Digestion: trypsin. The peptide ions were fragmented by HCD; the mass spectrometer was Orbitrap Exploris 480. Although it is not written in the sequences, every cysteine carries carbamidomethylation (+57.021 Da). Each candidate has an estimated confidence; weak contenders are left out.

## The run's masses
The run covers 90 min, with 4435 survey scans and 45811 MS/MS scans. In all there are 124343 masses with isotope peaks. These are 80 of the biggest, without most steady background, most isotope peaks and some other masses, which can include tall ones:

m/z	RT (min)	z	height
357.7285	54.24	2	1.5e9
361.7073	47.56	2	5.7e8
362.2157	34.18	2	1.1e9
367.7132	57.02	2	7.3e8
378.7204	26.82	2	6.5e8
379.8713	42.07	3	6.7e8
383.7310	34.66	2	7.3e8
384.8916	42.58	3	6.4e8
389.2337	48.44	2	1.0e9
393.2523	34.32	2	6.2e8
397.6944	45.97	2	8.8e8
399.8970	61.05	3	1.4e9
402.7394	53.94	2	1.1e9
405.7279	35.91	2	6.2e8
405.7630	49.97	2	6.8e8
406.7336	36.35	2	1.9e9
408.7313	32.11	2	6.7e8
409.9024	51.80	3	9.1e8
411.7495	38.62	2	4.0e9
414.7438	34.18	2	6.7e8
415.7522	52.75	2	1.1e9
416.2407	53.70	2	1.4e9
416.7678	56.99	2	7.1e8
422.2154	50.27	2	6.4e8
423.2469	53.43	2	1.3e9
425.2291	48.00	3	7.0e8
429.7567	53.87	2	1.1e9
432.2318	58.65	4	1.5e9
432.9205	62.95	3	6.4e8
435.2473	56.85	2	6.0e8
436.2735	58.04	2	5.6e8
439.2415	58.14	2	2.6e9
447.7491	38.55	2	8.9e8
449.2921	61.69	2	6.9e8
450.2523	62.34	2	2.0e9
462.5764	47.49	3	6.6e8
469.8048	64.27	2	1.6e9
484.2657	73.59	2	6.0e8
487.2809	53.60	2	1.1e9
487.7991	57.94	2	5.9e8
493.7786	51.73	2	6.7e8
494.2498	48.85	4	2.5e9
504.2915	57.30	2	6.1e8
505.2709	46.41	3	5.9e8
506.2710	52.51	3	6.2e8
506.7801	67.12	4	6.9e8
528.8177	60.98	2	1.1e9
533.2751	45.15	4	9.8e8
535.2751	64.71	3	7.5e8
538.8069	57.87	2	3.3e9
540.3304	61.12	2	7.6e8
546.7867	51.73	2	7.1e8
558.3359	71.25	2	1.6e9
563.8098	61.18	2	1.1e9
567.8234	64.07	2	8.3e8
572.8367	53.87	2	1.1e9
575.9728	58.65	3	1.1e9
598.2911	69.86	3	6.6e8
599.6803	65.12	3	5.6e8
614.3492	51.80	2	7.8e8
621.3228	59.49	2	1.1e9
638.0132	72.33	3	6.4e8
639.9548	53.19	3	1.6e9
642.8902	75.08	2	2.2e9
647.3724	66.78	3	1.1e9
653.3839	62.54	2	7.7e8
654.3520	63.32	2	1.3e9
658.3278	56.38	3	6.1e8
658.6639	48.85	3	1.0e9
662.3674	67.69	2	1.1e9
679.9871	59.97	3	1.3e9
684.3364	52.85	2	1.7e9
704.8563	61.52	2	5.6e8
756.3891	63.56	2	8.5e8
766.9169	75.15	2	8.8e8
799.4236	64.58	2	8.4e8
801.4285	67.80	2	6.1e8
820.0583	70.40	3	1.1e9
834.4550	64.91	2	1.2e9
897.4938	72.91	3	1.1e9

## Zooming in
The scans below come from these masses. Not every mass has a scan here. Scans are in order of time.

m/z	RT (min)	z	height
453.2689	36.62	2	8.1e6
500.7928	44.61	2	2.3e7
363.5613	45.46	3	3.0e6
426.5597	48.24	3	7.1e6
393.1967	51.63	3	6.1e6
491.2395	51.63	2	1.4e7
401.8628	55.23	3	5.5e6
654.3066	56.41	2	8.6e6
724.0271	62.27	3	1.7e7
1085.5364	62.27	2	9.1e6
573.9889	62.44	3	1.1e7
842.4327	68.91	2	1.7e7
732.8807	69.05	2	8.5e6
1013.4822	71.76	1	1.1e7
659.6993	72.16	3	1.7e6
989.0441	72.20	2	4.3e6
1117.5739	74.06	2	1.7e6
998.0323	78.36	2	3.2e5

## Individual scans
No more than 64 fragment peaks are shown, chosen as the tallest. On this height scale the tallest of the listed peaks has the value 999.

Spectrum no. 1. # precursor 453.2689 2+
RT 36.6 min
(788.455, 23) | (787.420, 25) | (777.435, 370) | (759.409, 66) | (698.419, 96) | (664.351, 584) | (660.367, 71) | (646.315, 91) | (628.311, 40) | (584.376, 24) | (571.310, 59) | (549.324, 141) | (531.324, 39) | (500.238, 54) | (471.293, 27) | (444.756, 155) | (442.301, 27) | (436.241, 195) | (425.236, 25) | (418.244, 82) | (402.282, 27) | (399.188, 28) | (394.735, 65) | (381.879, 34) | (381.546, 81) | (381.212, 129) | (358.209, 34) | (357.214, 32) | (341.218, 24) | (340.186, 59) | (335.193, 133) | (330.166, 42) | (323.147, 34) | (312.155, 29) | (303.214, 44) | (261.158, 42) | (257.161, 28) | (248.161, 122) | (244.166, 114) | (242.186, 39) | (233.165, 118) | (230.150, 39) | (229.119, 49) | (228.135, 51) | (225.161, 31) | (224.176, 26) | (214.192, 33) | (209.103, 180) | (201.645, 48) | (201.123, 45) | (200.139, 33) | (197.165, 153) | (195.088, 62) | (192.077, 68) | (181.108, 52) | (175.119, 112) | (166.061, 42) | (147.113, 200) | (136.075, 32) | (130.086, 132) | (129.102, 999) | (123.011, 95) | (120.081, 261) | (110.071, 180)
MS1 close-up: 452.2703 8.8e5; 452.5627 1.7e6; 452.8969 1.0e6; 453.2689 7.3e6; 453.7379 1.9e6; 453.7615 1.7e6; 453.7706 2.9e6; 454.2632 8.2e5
Possible identities:
1. KIDITSTK | 0.99
Assignments:
129.102  y1-H2O
130.086  y1-NH3
147.113  y1
214.192  a2
224.176  b2-H2O
225.161  b2-NH3
230.150  y2-H2O
242.186  b2
248.161  y2
312.155  int(DIT-H2O)
330.166  int(DIT)
335.193  y3
340.186  b3-NH3
357.214  b3
436.241  y4
444.756  parent-NH3^2
549.324  y5
664.351  y6
777.435  y7

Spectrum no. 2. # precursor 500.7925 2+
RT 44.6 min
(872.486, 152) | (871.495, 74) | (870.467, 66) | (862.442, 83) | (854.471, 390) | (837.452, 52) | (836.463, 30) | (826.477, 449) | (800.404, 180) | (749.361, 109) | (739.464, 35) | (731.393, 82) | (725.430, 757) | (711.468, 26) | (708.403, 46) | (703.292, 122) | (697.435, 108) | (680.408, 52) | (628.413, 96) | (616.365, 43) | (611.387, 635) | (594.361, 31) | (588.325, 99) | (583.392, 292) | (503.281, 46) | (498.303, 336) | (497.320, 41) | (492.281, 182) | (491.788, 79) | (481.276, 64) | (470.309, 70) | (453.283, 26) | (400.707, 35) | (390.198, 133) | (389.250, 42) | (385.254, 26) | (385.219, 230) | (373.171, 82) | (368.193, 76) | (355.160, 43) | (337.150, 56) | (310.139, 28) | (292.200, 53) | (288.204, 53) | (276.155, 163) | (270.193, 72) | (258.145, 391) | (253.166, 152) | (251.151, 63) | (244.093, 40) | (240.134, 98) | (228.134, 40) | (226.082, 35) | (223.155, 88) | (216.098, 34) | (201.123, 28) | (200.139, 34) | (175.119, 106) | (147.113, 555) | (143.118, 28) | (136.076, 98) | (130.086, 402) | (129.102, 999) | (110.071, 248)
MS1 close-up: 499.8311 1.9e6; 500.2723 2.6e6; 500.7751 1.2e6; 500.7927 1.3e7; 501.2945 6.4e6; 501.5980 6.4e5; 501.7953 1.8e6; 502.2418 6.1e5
Possible identities:
1. IRDLLNEK | 0.99
Assignments:
129.102  y1-H2O
130.086  y1-NH3
147.113  y1
200.139  int(LN-CO)
216.098  int(NE-CO)
226.082  int(NE-H2O)
228.134  int(LN)
244.093  int(NE)
253.166  b2-NH3
258.145  y2-H2O
270.193  b2
276.155  y2
368.193  b3-NH3
373.171  y3-NH3
385.219  b3
390.198  y3
470.309  a4
481.276  b4-NH3
491.788  parent-H2O^2
492.281  parent-NH3^2
498.303  b4
503.281  y4
583.392  a5
594.361  b5-NH3
611.387  b5
616.365  y5
697.435  a6
708.403  b6-NH3
725.430  b6
731.393  y6
826.477  a7
836.463  b7-H2O
837.452  b7-NH3
854.471  b7
870.467  y7-NH3

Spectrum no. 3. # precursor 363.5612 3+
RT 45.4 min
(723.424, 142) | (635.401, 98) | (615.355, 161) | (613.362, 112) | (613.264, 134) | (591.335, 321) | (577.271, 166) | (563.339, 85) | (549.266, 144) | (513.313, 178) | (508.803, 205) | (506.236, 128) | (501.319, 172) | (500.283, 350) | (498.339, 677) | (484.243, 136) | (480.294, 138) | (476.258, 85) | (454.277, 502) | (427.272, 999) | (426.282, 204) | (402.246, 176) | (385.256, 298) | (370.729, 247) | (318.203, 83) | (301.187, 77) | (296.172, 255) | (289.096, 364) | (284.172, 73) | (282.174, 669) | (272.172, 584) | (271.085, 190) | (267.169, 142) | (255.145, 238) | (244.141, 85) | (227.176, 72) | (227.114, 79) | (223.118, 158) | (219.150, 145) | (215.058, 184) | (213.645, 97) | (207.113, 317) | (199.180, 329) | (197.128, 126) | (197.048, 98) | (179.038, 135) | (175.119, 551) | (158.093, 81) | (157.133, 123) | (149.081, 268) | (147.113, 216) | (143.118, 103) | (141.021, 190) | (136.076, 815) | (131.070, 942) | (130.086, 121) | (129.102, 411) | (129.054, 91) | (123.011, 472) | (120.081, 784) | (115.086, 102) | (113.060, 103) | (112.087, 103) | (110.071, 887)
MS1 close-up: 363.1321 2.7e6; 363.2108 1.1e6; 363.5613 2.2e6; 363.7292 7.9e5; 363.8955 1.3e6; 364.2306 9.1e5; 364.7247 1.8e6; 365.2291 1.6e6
Possible identities:
1. SRPLHLLPR | 0.99
Assignments:
110.071  imm H
112.087  imm R-NH3
158.093  y1-NH3
175.119  y1
227.114  b2-NH3
244.141  b2
255.145  y2-NH3
272.172  y2
296.172  b5^2
318.203  y5^2
385.256  y3
426.282  a4
454.277  b4
498.339  y4
501.319  y8^2
563.339  a5
591.335  b5
635.401  y5

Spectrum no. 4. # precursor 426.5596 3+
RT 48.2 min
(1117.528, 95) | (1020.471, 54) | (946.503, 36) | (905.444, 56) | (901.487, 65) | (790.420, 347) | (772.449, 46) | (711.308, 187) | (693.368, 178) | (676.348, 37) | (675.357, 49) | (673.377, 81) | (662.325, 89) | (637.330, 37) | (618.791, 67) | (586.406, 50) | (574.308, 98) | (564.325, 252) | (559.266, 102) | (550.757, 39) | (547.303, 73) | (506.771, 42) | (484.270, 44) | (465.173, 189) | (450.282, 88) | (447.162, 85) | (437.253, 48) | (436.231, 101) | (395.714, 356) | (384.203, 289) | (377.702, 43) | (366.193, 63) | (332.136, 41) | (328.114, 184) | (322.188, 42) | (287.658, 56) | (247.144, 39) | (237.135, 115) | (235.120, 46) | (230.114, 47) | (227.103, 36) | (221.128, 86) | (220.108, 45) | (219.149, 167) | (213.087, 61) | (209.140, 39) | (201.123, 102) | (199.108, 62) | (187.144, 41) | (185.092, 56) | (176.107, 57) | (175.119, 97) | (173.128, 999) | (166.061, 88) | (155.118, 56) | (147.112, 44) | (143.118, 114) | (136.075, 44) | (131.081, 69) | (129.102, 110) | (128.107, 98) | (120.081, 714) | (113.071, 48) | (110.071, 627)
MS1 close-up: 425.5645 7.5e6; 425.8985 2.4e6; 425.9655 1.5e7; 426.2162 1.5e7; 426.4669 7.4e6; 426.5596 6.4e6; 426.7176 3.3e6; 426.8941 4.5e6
Possible identities:
1. FTQEVVHYVR | 0.99
Assignments:
110.071  imm H
120.081  imm F
136.075  imm Y
175.119  y1
221.128  a2
287.658  y4^2
437.253  y3
574.308  y4
673.377  y5
772.449  y6
901.487  y7
Probable co-eluting peptide: TVFVHPDDPENFRK [z=4] - y1 147.112, b2 201.123, y3 450.282, y4 564.325, y5 693.368, y6 790.420, y7 905.444, y8 1020.471, y9 1117.528

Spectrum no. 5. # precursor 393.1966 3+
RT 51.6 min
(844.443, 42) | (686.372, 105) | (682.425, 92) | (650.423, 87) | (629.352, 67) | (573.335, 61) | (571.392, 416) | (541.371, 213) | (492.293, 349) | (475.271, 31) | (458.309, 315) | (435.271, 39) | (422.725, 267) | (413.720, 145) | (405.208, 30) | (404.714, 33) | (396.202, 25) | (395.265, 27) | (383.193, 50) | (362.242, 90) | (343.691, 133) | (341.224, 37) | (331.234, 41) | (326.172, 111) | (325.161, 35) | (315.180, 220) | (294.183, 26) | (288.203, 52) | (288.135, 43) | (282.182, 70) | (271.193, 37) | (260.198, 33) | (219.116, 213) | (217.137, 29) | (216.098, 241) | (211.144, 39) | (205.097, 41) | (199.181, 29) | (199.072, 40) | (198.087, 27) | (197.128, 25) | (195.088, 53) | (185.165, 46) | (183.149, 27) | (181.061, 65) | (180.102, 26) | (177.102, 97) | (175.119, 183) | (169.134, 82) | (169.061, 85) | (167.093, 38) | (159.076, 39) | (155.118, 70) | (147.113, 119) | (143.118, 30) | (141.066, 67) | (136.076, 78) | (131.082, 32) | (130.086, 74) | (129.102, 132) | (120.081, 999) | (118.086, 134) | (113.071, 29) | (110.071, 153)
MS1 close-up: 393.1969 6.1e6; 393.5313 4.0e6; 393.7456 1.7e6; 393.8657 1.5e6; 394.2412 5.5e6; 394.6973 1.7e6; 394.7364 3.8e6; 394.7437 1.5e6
Possible identities:
1. EGFGTGHGFLR | 0.99
Assignments:
110.071  imm H
120.081  imm F
159.076  a2
167.093  int(GH-CO)
169.061  b2-H2O
175.119  y1
177.102  int(GF-CO)
195.088  int(GH)
198.087  int(GTG-H2O)
205.097  int(GF)
216.098  int(GTG)
288.203  y2
315.180  y5^2
343.691  y6^2
413.720  y8-H2O^2
422.725  y8^2
435.271  y3
475.271  y4-NH3
492.293  y4
629.352  y5
686.372  y6
844.443  y8

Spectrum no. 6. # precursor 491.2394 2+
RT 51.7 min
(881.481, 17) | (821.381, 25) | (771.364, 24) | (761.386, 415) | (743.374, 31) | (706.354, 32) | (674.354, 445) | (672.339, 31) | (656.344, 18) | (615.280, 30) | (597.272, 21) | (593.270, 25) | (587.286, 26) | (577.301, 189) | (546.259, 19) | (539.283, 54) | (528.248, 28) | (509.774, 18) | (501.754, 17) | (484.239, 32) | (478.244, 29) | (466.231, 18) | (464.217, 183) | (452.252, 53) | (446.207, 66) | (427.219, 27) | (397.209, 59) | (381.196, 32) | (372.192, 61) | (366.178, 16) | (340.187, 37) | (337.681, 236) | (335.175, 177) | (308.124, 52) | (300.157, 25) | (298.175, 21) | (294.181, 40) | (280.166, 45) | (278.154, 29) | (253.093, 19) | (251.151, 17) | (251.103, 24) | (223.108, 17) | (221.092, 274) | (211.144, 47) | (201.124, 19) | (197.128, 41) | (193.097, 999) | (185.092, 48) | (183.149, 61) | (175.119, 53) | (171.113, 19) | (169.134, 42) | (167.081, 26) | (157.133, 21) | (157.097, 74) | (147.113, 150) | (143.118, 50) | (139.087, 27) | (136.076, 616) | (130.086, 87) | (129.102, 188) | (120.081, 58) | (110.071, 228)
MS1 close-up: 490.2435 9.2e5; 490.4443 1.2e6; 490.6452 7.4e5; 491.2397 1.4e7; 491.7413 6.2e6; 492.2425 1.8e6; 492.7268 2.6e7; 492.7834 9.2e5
Possible identities:
1. GYSPLEGMK | 0.99
Assignments:
129.102  y1-H2O
130.086  y1-NH3
136.076  imm Y
147.113  y1
157.097  int(SP-CO)
167.081  int(SP-H2O)
183.149  int(PL-CO)
185.092  int(SP)
193.097  a2
211.144  int(PL)
221.092  b2
223.108  int(YS-CO)
251.103  int(YS)
278.154  y2
280.166  int(SPL-H2O)
298.175  int(SPL)
300.157  int(LEG)
308.124  b3
335.175  y3
337.681  y6^2
340.187  int(PLE)
372.192  y7-H2O^2
381.196  y7^2
397.209  int(PLEG)
427.219  int(SPLE)
446.207  y4-H2O
464.217  y4
528.248  int(PLEGM)
577.301  y5
656.344  y6-H2O
674.354  y6
743.374  y7-H2O
761.386  y7

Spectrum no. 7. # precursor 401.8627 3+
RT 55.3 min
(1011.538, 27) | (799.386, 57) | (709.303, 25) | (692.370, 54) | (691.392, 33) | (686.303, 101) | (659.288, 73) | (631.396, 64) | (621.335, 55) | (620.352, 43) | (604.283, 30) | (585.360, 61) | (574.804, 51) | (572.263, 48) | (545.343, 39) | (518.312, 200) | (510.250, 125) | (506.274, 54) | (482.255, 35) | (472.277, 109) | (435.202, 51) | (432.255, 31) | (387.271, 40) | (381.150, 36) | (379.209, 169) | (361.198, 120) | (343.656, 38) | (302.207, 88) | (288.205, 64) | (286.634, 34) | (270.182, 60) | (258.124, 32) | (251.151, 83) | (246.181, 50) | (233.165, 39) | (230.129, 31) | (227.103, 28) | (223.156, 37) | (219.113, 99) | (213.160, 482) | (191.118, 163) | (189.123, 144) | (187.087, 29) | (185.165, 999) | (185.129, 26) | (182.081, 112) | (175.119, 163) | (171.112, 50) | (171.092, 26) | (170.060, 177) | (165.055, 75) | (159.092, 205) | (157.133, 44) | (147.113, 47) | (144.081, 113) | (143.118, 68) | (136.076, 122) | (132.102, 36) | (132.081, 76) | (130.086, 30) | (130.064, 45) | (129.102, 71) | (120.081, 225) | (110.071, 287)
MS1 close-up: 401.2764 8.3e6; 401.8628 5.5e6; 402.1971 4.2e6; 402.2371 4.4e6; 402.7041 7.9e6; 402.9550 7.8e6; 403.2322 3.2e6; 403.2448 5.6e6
Possible identities:
1. WAFINHMER | 0.99
Assignments:
110.071  imm H
120.081  imm F
159.092  imm W
175.119  y1
230.129  a2
258.124  b2
286.634  y4^2
343.656  y5^2
435.202  y3
572.263  y4
686.303  y5
799.386  y6

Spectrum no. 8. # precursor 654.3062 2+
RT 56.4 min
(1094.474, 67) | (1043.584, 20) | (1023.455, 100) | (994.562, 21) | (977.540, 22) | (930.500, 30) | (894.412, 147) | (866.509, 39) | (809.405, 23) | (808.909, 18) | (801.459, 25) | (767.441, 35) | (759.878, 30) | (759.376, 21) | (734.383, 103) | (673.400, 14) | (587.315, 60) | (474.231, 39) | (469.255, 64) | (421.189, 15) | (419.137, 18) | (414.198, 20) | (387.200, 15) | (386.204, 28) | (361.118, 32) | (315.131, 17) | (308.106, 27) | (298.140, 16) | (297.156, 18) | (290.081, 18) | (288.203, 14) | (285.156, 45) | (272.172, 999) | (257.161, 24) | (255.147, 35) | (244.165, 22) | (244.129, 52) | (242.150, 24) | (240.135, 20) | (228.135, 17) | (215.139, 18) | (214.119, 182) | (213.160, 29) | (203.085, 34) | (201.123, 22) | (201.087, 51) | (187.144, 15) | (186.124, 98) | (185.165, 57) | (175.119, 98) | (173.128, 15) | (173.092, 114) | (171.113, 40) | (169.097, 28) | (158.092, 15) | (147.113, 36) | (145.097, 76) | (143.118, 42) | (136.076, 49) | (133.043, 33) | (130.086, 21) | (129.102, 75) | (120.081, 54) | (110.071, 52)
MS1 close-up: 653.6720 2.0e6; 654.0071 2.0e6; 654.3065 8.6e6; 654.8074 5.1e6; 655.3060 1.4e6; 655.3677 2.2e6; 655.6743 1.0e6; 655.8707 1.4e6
Possible identities:
1. GGVAECFLSDPR | 0.99
Assignments:
120.081  imm F
133.043  imm C(cam)
143.118  int(VA-CO)
158.092  y1-NH3
171.113  int(VA)
173.092  int(AE-CO)
173.128  int(LS-CO)
175.119  y1
186.124  a3
201.087  int(AE)
201.123  int(LS)
214.119  b3
228.135  int(GVA)
255.147  y2-NH3
257.161  a4
272.172  y2
285.156  b4
290.081  int(EC)
308.106  int(CF)
361.118  int(AEC)
386.204  a5
387.200  y3
414.198  b5
421.189  int(CFL)
474.231  y4
587.315  y5
734.383  y6
894.412  y7
1023.455  y8

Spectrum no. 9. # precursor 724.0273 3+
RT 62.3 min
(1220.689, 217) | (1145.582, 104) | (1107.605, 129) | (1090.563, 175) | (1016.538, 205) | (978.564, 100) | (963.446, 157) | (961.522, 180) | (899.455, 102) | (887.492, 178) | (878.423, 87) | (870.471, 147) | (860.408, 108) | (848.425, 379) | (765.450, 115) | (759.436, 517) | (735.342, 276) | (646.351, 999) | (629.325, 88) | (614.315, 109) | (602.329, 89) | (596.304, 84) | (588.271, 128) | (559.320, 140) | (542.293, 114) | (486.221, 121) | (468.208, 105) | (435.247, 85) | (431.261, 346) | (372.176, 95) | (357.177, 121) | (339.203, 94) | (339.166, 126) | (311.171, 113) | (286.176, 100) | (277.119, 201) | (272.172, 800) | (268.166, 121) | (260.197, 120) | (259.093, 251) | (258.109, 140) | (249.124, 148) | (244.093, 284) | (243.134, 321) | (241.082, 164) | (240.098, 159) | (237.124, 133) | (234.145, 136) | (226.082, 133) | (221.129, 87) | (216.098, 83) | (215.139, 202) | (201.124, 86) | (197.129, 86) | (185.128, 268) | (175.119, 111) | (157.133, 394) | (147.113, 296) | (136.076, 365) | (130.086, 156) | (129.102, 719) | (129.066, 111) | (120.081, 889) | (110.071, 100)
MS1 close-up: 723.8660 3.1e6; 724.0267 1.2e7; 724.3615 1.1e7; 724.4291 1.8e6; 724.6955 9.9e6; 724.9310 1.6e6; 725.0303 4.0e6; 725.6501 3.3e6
Possible identities:
1. ALTAQEYTFEEQLSQGNLK | 0.99
Assignments:
120.081  imm F
129.102  y1-H2O
130.086  y1-NH3
136.076  imm Y
147.113  y1
157.133  a2
185.128  b2
197.129  int(LT-H2O)
201.124  int(LS)
215.139  int(LT)
216.098  int(SQ)
221.129  int(TF-CO)
240.098  int(QE-H2O)
241.082  int(EE-H2O)
249.124  int(TF)
258.109  int(QE)
259.093  int(EE)
260.197  y2
268.166  b3-H2O
277.119  int(FE)
286.176  b3
339.203  b4-H2O
431.261  y4
435.247  y8-H2O^2
542.293  y5-NH3
559.320  y5
596.304  b6-H2O
614.315  b6
629.325  y6-NH3
646.351  y6
759.436  y7
860.408  b8-H2O
870.471  y8-NH3
878.423  b8
887.492  y8
1016.538  y9
1145.582  y10

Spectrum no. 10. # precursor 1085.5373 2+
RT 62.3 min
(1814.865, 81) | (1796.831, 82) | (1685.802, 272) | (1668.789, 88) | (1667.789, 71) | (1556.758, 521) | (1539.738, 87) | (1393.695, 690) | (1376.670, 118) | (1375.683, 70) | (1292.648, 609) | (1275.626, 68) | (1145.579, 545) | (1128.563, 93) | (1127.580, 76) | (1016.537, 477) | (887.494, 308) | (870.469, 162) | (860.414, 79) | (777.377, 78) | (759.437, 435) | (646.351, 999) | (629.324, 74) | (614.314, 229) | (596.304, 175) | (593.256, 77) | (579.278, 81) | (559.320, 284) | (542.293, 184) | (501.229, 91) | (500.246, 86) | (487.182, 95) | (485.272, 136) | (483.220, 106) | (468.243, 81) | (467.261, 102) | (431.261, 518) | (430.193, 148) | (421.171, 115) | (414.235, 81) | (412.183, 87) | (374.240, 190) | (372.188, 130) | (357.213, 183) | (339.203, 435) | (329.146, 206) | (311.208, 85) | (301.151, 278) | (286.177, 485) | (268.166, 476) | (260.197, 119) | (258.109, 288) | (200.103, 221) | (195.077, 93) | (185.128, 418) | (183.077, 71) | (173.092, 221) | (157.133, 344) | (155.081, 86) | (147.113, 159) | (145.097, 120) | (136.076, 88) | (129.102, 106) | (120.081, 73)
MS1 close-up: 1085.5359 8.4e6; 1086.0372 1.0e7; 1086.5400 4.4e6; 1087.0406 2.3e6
The same neutral mass as scan 9, in a different charge state and at about the same time. Recurring here: scan 9's y2, y4, y5, y6, y7, y8, y9 and y10.
Possible identities:
1. ALTAQEYTFEEQLSQGNLK | 0.99
Assignments:
120.081  imm F
129.102  y1-H2O
136.076  imm Y
145.097  int(TA-CO)
147.113  y1
155.081  int(TA-H2O)
157.133  a2
173.092  int(TA)
185.128  b2
200.103  int(AQ)
258.109  int(QE)
260.197  y2
268.166  b3-H2O
286.177  b3
301.151  int(TAQ)
329.146  int(AQE)
339.203  b4-H2O
357.213  b4
374.240  y3
414.235  y4-NH3
421.171  int(QEY)
430.193  int(TAQE)
431.261  y4
467.261  b5-H2O
468.243  b5-NH3
485.272  b5
542.293  y5-NH3
559.320  y5
596.304  b6-H2O
614.314  b6
629.324  y6-NH3
646.351  y6
759.437  y7
777.377  b7
860.414  b8-H2O
870.469  y8-NH3
887.494  y8
1016.537  y9
1128.563  y10-NH3
1145.579  y10
1275.626  y11-NH3
1292.648  y11
1375.683  y12-H2O
1376.670  y12-NH3
1393.695  y12
1539.738  y13-NH3
1556.758  y13
1667.789  y14-H2O
1668.789  y14-NH3
1685.802  y14
1796.831  b16

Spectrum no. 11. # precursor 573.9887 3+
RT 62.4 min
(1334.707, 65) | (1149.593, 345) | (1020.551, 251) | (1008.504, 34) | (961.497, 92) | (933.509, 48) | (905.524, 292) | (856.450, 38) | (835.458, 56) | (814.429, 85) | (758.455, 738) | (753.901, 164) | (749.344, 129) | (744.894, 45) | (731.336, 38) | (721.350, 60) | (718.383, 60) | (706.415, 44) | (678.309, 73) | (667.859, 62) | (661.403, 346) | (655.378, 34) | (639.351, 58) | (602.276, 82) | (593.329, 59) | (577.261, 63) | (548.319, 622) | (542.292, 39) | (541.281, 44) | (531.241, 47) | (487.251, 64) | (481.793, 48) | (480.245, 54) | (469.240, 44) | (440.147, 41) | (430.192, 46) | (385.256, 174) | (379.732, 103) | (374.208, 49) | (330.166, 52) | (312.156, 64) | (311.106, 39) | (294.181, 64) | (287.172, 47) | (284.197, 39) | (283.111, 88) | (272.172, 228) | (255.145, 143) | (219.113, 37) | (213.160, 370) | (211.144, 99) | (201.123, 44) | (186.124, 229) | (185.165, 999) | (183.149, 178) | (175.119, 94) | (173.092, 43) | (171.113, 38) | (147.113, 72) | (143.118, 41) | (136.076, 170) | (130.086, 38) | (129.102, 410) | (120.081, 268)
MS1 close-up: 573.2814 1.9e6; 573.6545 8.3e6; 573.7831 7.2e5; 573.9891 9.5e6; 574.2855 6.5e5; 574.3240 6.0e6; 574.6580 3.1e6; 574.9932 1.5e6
Possible identities:
1. LVATGKEDFPLYLPR picked at isotope +1 | 0.99
Assignments:
120.081  imm F
136.076  imm Y
143.118  int(VA-CO)
171.113  int(VA)
173.092  int(AT)
175.119  y1
183.149  int(PL-CO)
185.165  a2
186.124  int(GK)
211.144  int(PL)
213.160  b2
255.145  y2-NH3
272.172  y2
284.197  b3
287.172  int(TGK)
374.208  int(PLY)
379.732  y6^2
385.256  y3
430.192  int(GKED)
548.319  y4
639.351  y10^2
661.403  y5
667.859  b12^2
718.383  y12^2
744.894  y13-H2O^2
753.901  y13^2
758.455  y6
814.429  b8
905.524  y7
933.509  a9
961.497  b9
1020.551  y8
1149.593  y9
1334.707  b12

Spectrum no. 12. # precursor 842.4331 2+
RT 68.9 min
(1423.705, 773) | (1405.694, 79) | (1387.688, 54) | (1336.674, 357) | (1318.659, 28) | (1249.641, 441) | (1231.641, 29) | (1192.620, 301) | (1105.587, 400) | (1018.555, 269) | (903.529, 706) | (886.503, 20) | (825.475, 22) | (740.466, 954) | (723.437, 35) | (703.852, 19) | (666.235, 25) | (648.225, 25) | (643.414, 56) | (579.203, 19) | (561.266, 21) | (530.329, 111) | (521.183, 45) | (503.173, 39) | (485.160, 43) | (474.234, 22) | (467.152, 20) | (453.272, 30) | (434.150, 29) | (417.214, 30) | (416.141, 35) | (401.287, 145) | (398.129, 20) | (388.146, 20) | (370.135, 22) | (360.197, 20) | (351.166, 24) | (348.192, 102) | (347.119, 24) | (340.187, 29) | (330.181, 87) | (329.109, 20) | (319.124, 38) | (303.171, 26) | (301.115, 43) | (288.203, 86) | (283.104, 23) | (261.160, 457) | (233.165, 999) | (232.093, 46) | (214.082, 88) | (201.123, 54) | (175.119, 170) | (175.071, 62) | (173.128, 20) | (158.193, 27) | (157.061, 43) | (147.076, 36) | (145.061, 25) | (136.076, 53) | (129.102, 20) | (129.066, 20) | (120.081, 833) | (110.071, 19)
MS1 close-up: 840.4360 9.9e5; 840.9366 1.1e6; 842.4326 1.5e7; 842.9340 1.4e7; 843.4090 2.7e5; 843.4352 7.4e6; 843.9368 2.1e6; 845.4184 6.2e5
Possible identities:
1. FLSSGSSDYPIELLR | 0.99
Assignments:
120.081  imm F
136.076  imm Y
145.061  int(SG)
147.076  int(SS-CO)
157.061  int(SS-H2O)
173.128  int(LS-CO)
175.071  int(SS)
175.119  y1
201.123  int(LS)
214.082  int(SSG-H2O)
232.093  int(SSG)
233.165  a2
261.160  b2
288.203  y2
319.124  int(SSGS)
330.181  b3-H2O
340.187  int(PIE)
347.119  int(GSSD)
348.192  b3
401.287  y3
417.214  b4-H2O
453.272  int(PIEL)
474.234  b5-H2O
530.329  y4
561.266  b6-H2O
643.414  y5
723.437  y6-NH3
740.466  y6
886.503  y7-NH3
903.529  y7
1018.555  y8
1105.587  y9
1192.620  y10
1231.641  y11-H2O
1249.641  y11
1318.659  y12-H2O
1336.674  y12
1405.694  y13-H2O
1423.705  y13

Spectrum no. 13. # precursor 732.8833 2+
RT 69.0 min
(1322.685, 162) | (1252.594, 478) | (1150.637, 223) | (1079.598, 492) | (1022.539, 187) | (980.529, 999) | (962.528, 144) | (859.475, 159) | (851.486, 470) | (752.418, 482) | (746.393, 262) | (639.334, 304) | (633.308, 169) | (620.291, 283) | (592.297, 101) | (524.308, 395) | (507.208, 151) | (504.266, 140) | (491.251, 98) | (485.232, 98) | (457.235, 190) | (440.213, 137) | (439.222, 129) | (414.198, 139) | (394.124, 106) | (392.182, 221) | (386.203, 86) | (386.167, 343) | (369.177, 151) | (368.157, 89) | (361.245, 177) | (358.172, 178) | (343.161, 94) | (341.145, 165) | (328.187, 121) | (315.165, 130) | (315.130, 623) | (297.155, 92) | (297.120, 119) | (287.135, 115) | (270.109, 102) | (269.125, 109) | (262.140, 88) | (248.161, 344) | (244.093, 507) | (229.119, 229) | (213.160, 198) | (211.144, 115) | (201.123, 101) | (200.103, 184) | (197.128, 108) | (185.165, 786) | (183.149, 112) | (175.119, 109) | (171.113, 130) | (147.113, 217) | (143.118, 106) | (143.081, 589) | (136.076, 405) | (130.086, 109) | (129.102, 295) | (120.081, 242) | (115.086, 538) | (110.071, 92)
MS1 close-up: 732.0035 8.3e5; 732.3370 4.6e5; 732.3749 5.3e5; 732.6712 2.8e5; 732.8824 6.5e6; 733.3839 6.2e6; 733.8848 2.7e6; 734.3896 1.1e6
Possible identities:
1. AAGDAVEVLDYITK | 0.99
Assignments:
115.086  a2
129.102  y1-H2O
130.086  y1-NH3
136.076  imm Y
143.081  b2
143.118  int(AV-CO)
147.113  y1
171.113  int(AV)
185.165  int(VL-CO)
200.103  b3
201.123  int(VE-CO)
213.160  int(VL)
229.119  int(VE)
244.093  int(AGD)
248.161  y2
287.135  a4
297.120  b4-H2O
315.130  b4
328.187  int(VEV)
343.161  int(GDAV)
358.172  a5
361.245  y3
368.157  b5-H2O
386.167  b5
392.182  int(LDY)
485.232  b6
491.251  int(VLDY)
524.308  y4
639.334  y5
752.418  y6
851.486  y7
980.529  y8
1079.598  y9
1150.637  y10
1322.685  y12

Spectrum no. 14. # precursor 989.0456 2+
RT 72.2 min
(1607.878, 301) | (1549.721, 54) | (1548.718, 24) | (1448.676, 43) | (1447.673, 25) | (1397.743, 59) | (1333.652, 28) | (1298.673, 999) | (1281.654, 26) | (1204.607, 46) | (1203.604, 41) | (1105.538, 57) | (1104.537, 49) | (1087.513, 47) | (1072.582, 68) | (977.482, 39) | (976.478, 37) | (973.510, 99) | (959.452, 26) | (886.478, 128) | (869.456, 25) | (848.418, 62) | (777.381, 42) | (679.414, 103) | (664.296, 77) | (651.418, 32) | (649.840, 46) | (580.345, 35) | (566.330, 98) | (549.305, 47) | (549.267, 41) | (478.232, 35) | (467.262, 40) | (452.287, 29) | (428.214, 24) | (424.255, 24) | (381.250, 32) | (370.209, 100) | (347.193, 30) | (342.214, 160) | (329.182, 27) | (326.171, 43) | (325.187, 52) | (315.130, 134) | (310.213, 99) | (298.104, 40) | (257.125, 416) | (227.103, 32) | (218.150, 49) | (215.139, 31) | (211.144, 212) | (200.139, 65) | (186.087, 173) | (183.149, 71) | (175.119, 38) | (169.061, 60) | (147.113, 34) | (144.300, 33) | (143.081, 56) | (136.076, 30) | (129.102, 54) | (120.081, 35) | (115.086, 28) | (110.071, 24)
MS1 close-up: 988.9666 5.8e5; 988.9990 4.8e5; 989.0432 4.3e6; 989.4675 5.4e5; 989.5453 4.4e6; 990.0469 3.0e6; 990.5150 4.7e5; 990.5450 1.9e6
Possible identities:
1. AANIPLVPEVSPPQELFR | 0.99
Assignments:
115.086  a2
120.081  imm F
143.081  b2
175.119  y1
183.149  int(IP-CO)
186.087  int(AN)
211.144  int(IP)
227.103  int(PE)
257.125  b3
310.213  int(PLV)
325.187  int(NIP)
326.171  int(VPE)
342.214  a4
370.209  b4
467.262  b5
580.345  b6
649.840  y11^2
651.418  a7
679.414  b7
869.456  y7-NH3
886.478  y7
973.510  y8
1072.582  y9
1281.654  y11-NH3
1298.673  y11
1397.743  y12
1607.878  y14

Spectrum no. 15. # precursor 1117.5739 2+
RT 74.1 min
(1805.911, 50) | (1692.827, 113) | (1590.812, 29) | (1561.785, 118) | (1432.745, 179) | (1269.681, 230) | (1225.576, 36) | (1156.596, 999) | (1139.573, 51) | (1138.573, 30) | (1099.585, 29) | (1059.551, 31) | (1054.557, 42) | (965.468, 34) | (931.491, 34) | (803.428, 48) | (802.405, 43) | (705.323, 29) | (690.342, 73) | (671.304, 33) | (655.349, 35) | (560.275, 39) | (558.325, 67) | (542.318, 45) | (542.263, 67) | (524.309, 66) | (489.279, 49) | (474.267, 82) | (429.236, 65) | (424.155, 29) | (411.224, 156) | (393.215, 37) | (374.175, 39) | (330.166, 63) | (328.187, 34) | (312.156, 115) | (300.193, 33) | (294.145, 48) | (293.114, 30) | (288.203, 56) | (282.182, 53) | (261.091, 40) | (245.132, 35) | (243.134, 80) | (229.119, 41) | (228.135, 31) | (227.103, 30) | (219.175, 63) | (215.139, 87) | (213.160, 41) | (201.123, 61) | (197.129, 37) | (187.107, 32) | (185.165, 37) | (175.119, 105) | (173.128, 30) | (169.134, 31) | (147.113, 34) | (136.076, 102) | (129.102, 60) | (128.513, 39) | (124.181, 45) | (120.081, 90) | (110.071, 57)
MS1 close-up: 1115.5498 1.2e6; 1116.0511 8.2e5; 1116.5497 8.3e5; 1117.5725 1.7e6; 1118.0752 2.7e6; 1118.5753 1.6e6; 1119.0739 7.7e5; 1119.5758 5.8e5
Possible identities:
1. EISVLMEYLPQQLSEGEIR | 0.99
Assignments:
136.076  imm Y
173.128  int(IS-CO)
175.119  y1
185.165  int(VL-CO)
187.107  int(SV)
201.123  int(IS)
213.160  int(VL)
215.139  a2
243.134  b2
245.132  int(LM)
261.091  int(ME)
282.182  int(ISV-H2O)
288.203  y2
293.114  int(EY)
300.193  int(ISV)
312.156  b3-H2O
330.166  b3
374.175  int(LME)
411.224  b4-H2O
424.155  int(MEY)
429.236  b4
474.267  y4
524.309  b5-H2O
542.318  b5
655.349  b6-H2O
690.342  y6
802.405  b7
803.428  y7
931.491  y8
965.468  b8
1059.551  y9
1139.573  y10-NH3
1156.596  y10
1269.681  y11
1432.745  y12
1561.785  y13
1692.827  y14
1805.911  y15

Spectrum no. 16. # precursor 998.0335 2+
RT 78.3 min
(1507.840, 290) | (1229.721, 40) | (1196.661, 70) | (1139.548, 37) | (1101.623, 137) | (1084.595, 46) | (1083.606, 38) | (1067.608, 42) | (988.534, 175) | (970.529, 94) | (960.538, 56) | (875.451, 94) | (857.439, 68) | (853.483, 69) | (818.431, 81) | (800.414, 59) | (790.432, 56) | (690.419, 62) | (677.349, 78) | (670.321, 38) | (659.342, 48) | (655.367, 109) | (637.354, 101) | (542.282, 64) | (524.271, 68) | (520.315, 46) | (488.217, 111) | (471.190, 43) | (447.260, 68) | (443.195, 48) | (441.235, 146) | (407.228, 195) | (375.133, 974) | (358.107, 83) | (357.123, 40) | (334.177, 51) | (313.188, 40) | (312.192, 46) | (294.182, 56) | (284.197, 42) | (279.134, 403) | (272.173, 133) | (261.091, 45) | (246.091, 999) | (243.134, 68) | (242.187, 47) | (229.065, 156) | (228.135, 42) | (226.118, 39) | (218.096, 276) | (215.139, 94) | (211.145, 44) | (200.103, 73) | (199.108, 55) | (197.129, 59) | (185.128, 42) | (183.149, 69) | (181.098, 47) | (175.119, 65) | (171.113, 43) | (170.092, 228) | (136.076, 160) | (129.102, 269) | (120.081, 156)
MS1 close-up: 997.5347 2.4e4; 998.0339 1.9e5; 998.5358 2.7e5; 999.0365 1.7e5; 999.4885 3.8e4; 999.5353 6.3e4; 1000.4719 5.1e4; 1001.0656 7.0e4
Possible identities:
1. NMELPTIETLYGLIKPY | 0.99
Assignments:
136.076  imm Y
171.113  int(GL)
181.098  int(PT-H2O)
183.149  int(LP-CO)
197.129  int(TI-H2O)
199.108  int(PT)
211.145  int(LP)
215.139  int(TI)
218.096  a2
229.065  b2-NH3
242.187  int(IK)
243.134  int(EL)
246.091  b2
261.091  int(ME)
279.134  y2
284.197  int(GLI)
294.182  int(LPT-H2O)
312.192  int(LPT)
334.177  int(LYG)
357.123  b3-H2O
358.107  b3-NH3
375.133  b3
407.228  y3
441.235  int(ELPT)
447.260  int(LYGL)
471.190  b4-NH3
488.217  b4
520.315  y4
542.282  int(PTIET)
655.367  int(PTIETL)
690.419  y6
853.483  y7
1067.608  y9
1196.661  y10
1507.840  y13

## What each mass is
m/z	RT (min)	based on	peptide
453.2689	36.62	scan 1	KIDITSTK
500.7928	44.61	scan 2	IRDLLNEK
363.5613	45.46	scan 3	SRPLHLLPR
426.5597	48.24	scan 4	FTQEVVHYVR
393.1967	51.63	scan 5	EGFGTGHGFLR
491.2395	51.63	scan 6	GYSPLEGMK
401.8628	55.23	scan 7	WAFINHMER
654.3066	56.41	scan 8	GGVAECFLSDPR
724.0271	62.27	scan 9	ALTAQEYTFEEQLSQGNLK
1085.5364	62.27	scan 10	ALTAQEYTFEEQLSQGNLK
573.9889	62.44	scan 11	LVATGKEDFPLYLPR picked at isotope +1
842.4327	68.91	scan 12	FLSSGSSDYPIELLR
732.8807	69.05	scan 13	AAGDAVEVLDYITK
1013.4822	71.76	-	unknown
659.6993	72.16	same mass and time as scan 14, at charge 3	AANIPLVPEVSPPQELFR
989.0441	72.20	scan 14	AANIPLVPEVSPPQELFR
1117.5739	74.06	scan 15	EISVLMEYLPQQLSEGEIR
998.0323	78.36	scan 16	NMELPTIETLYGLIKPY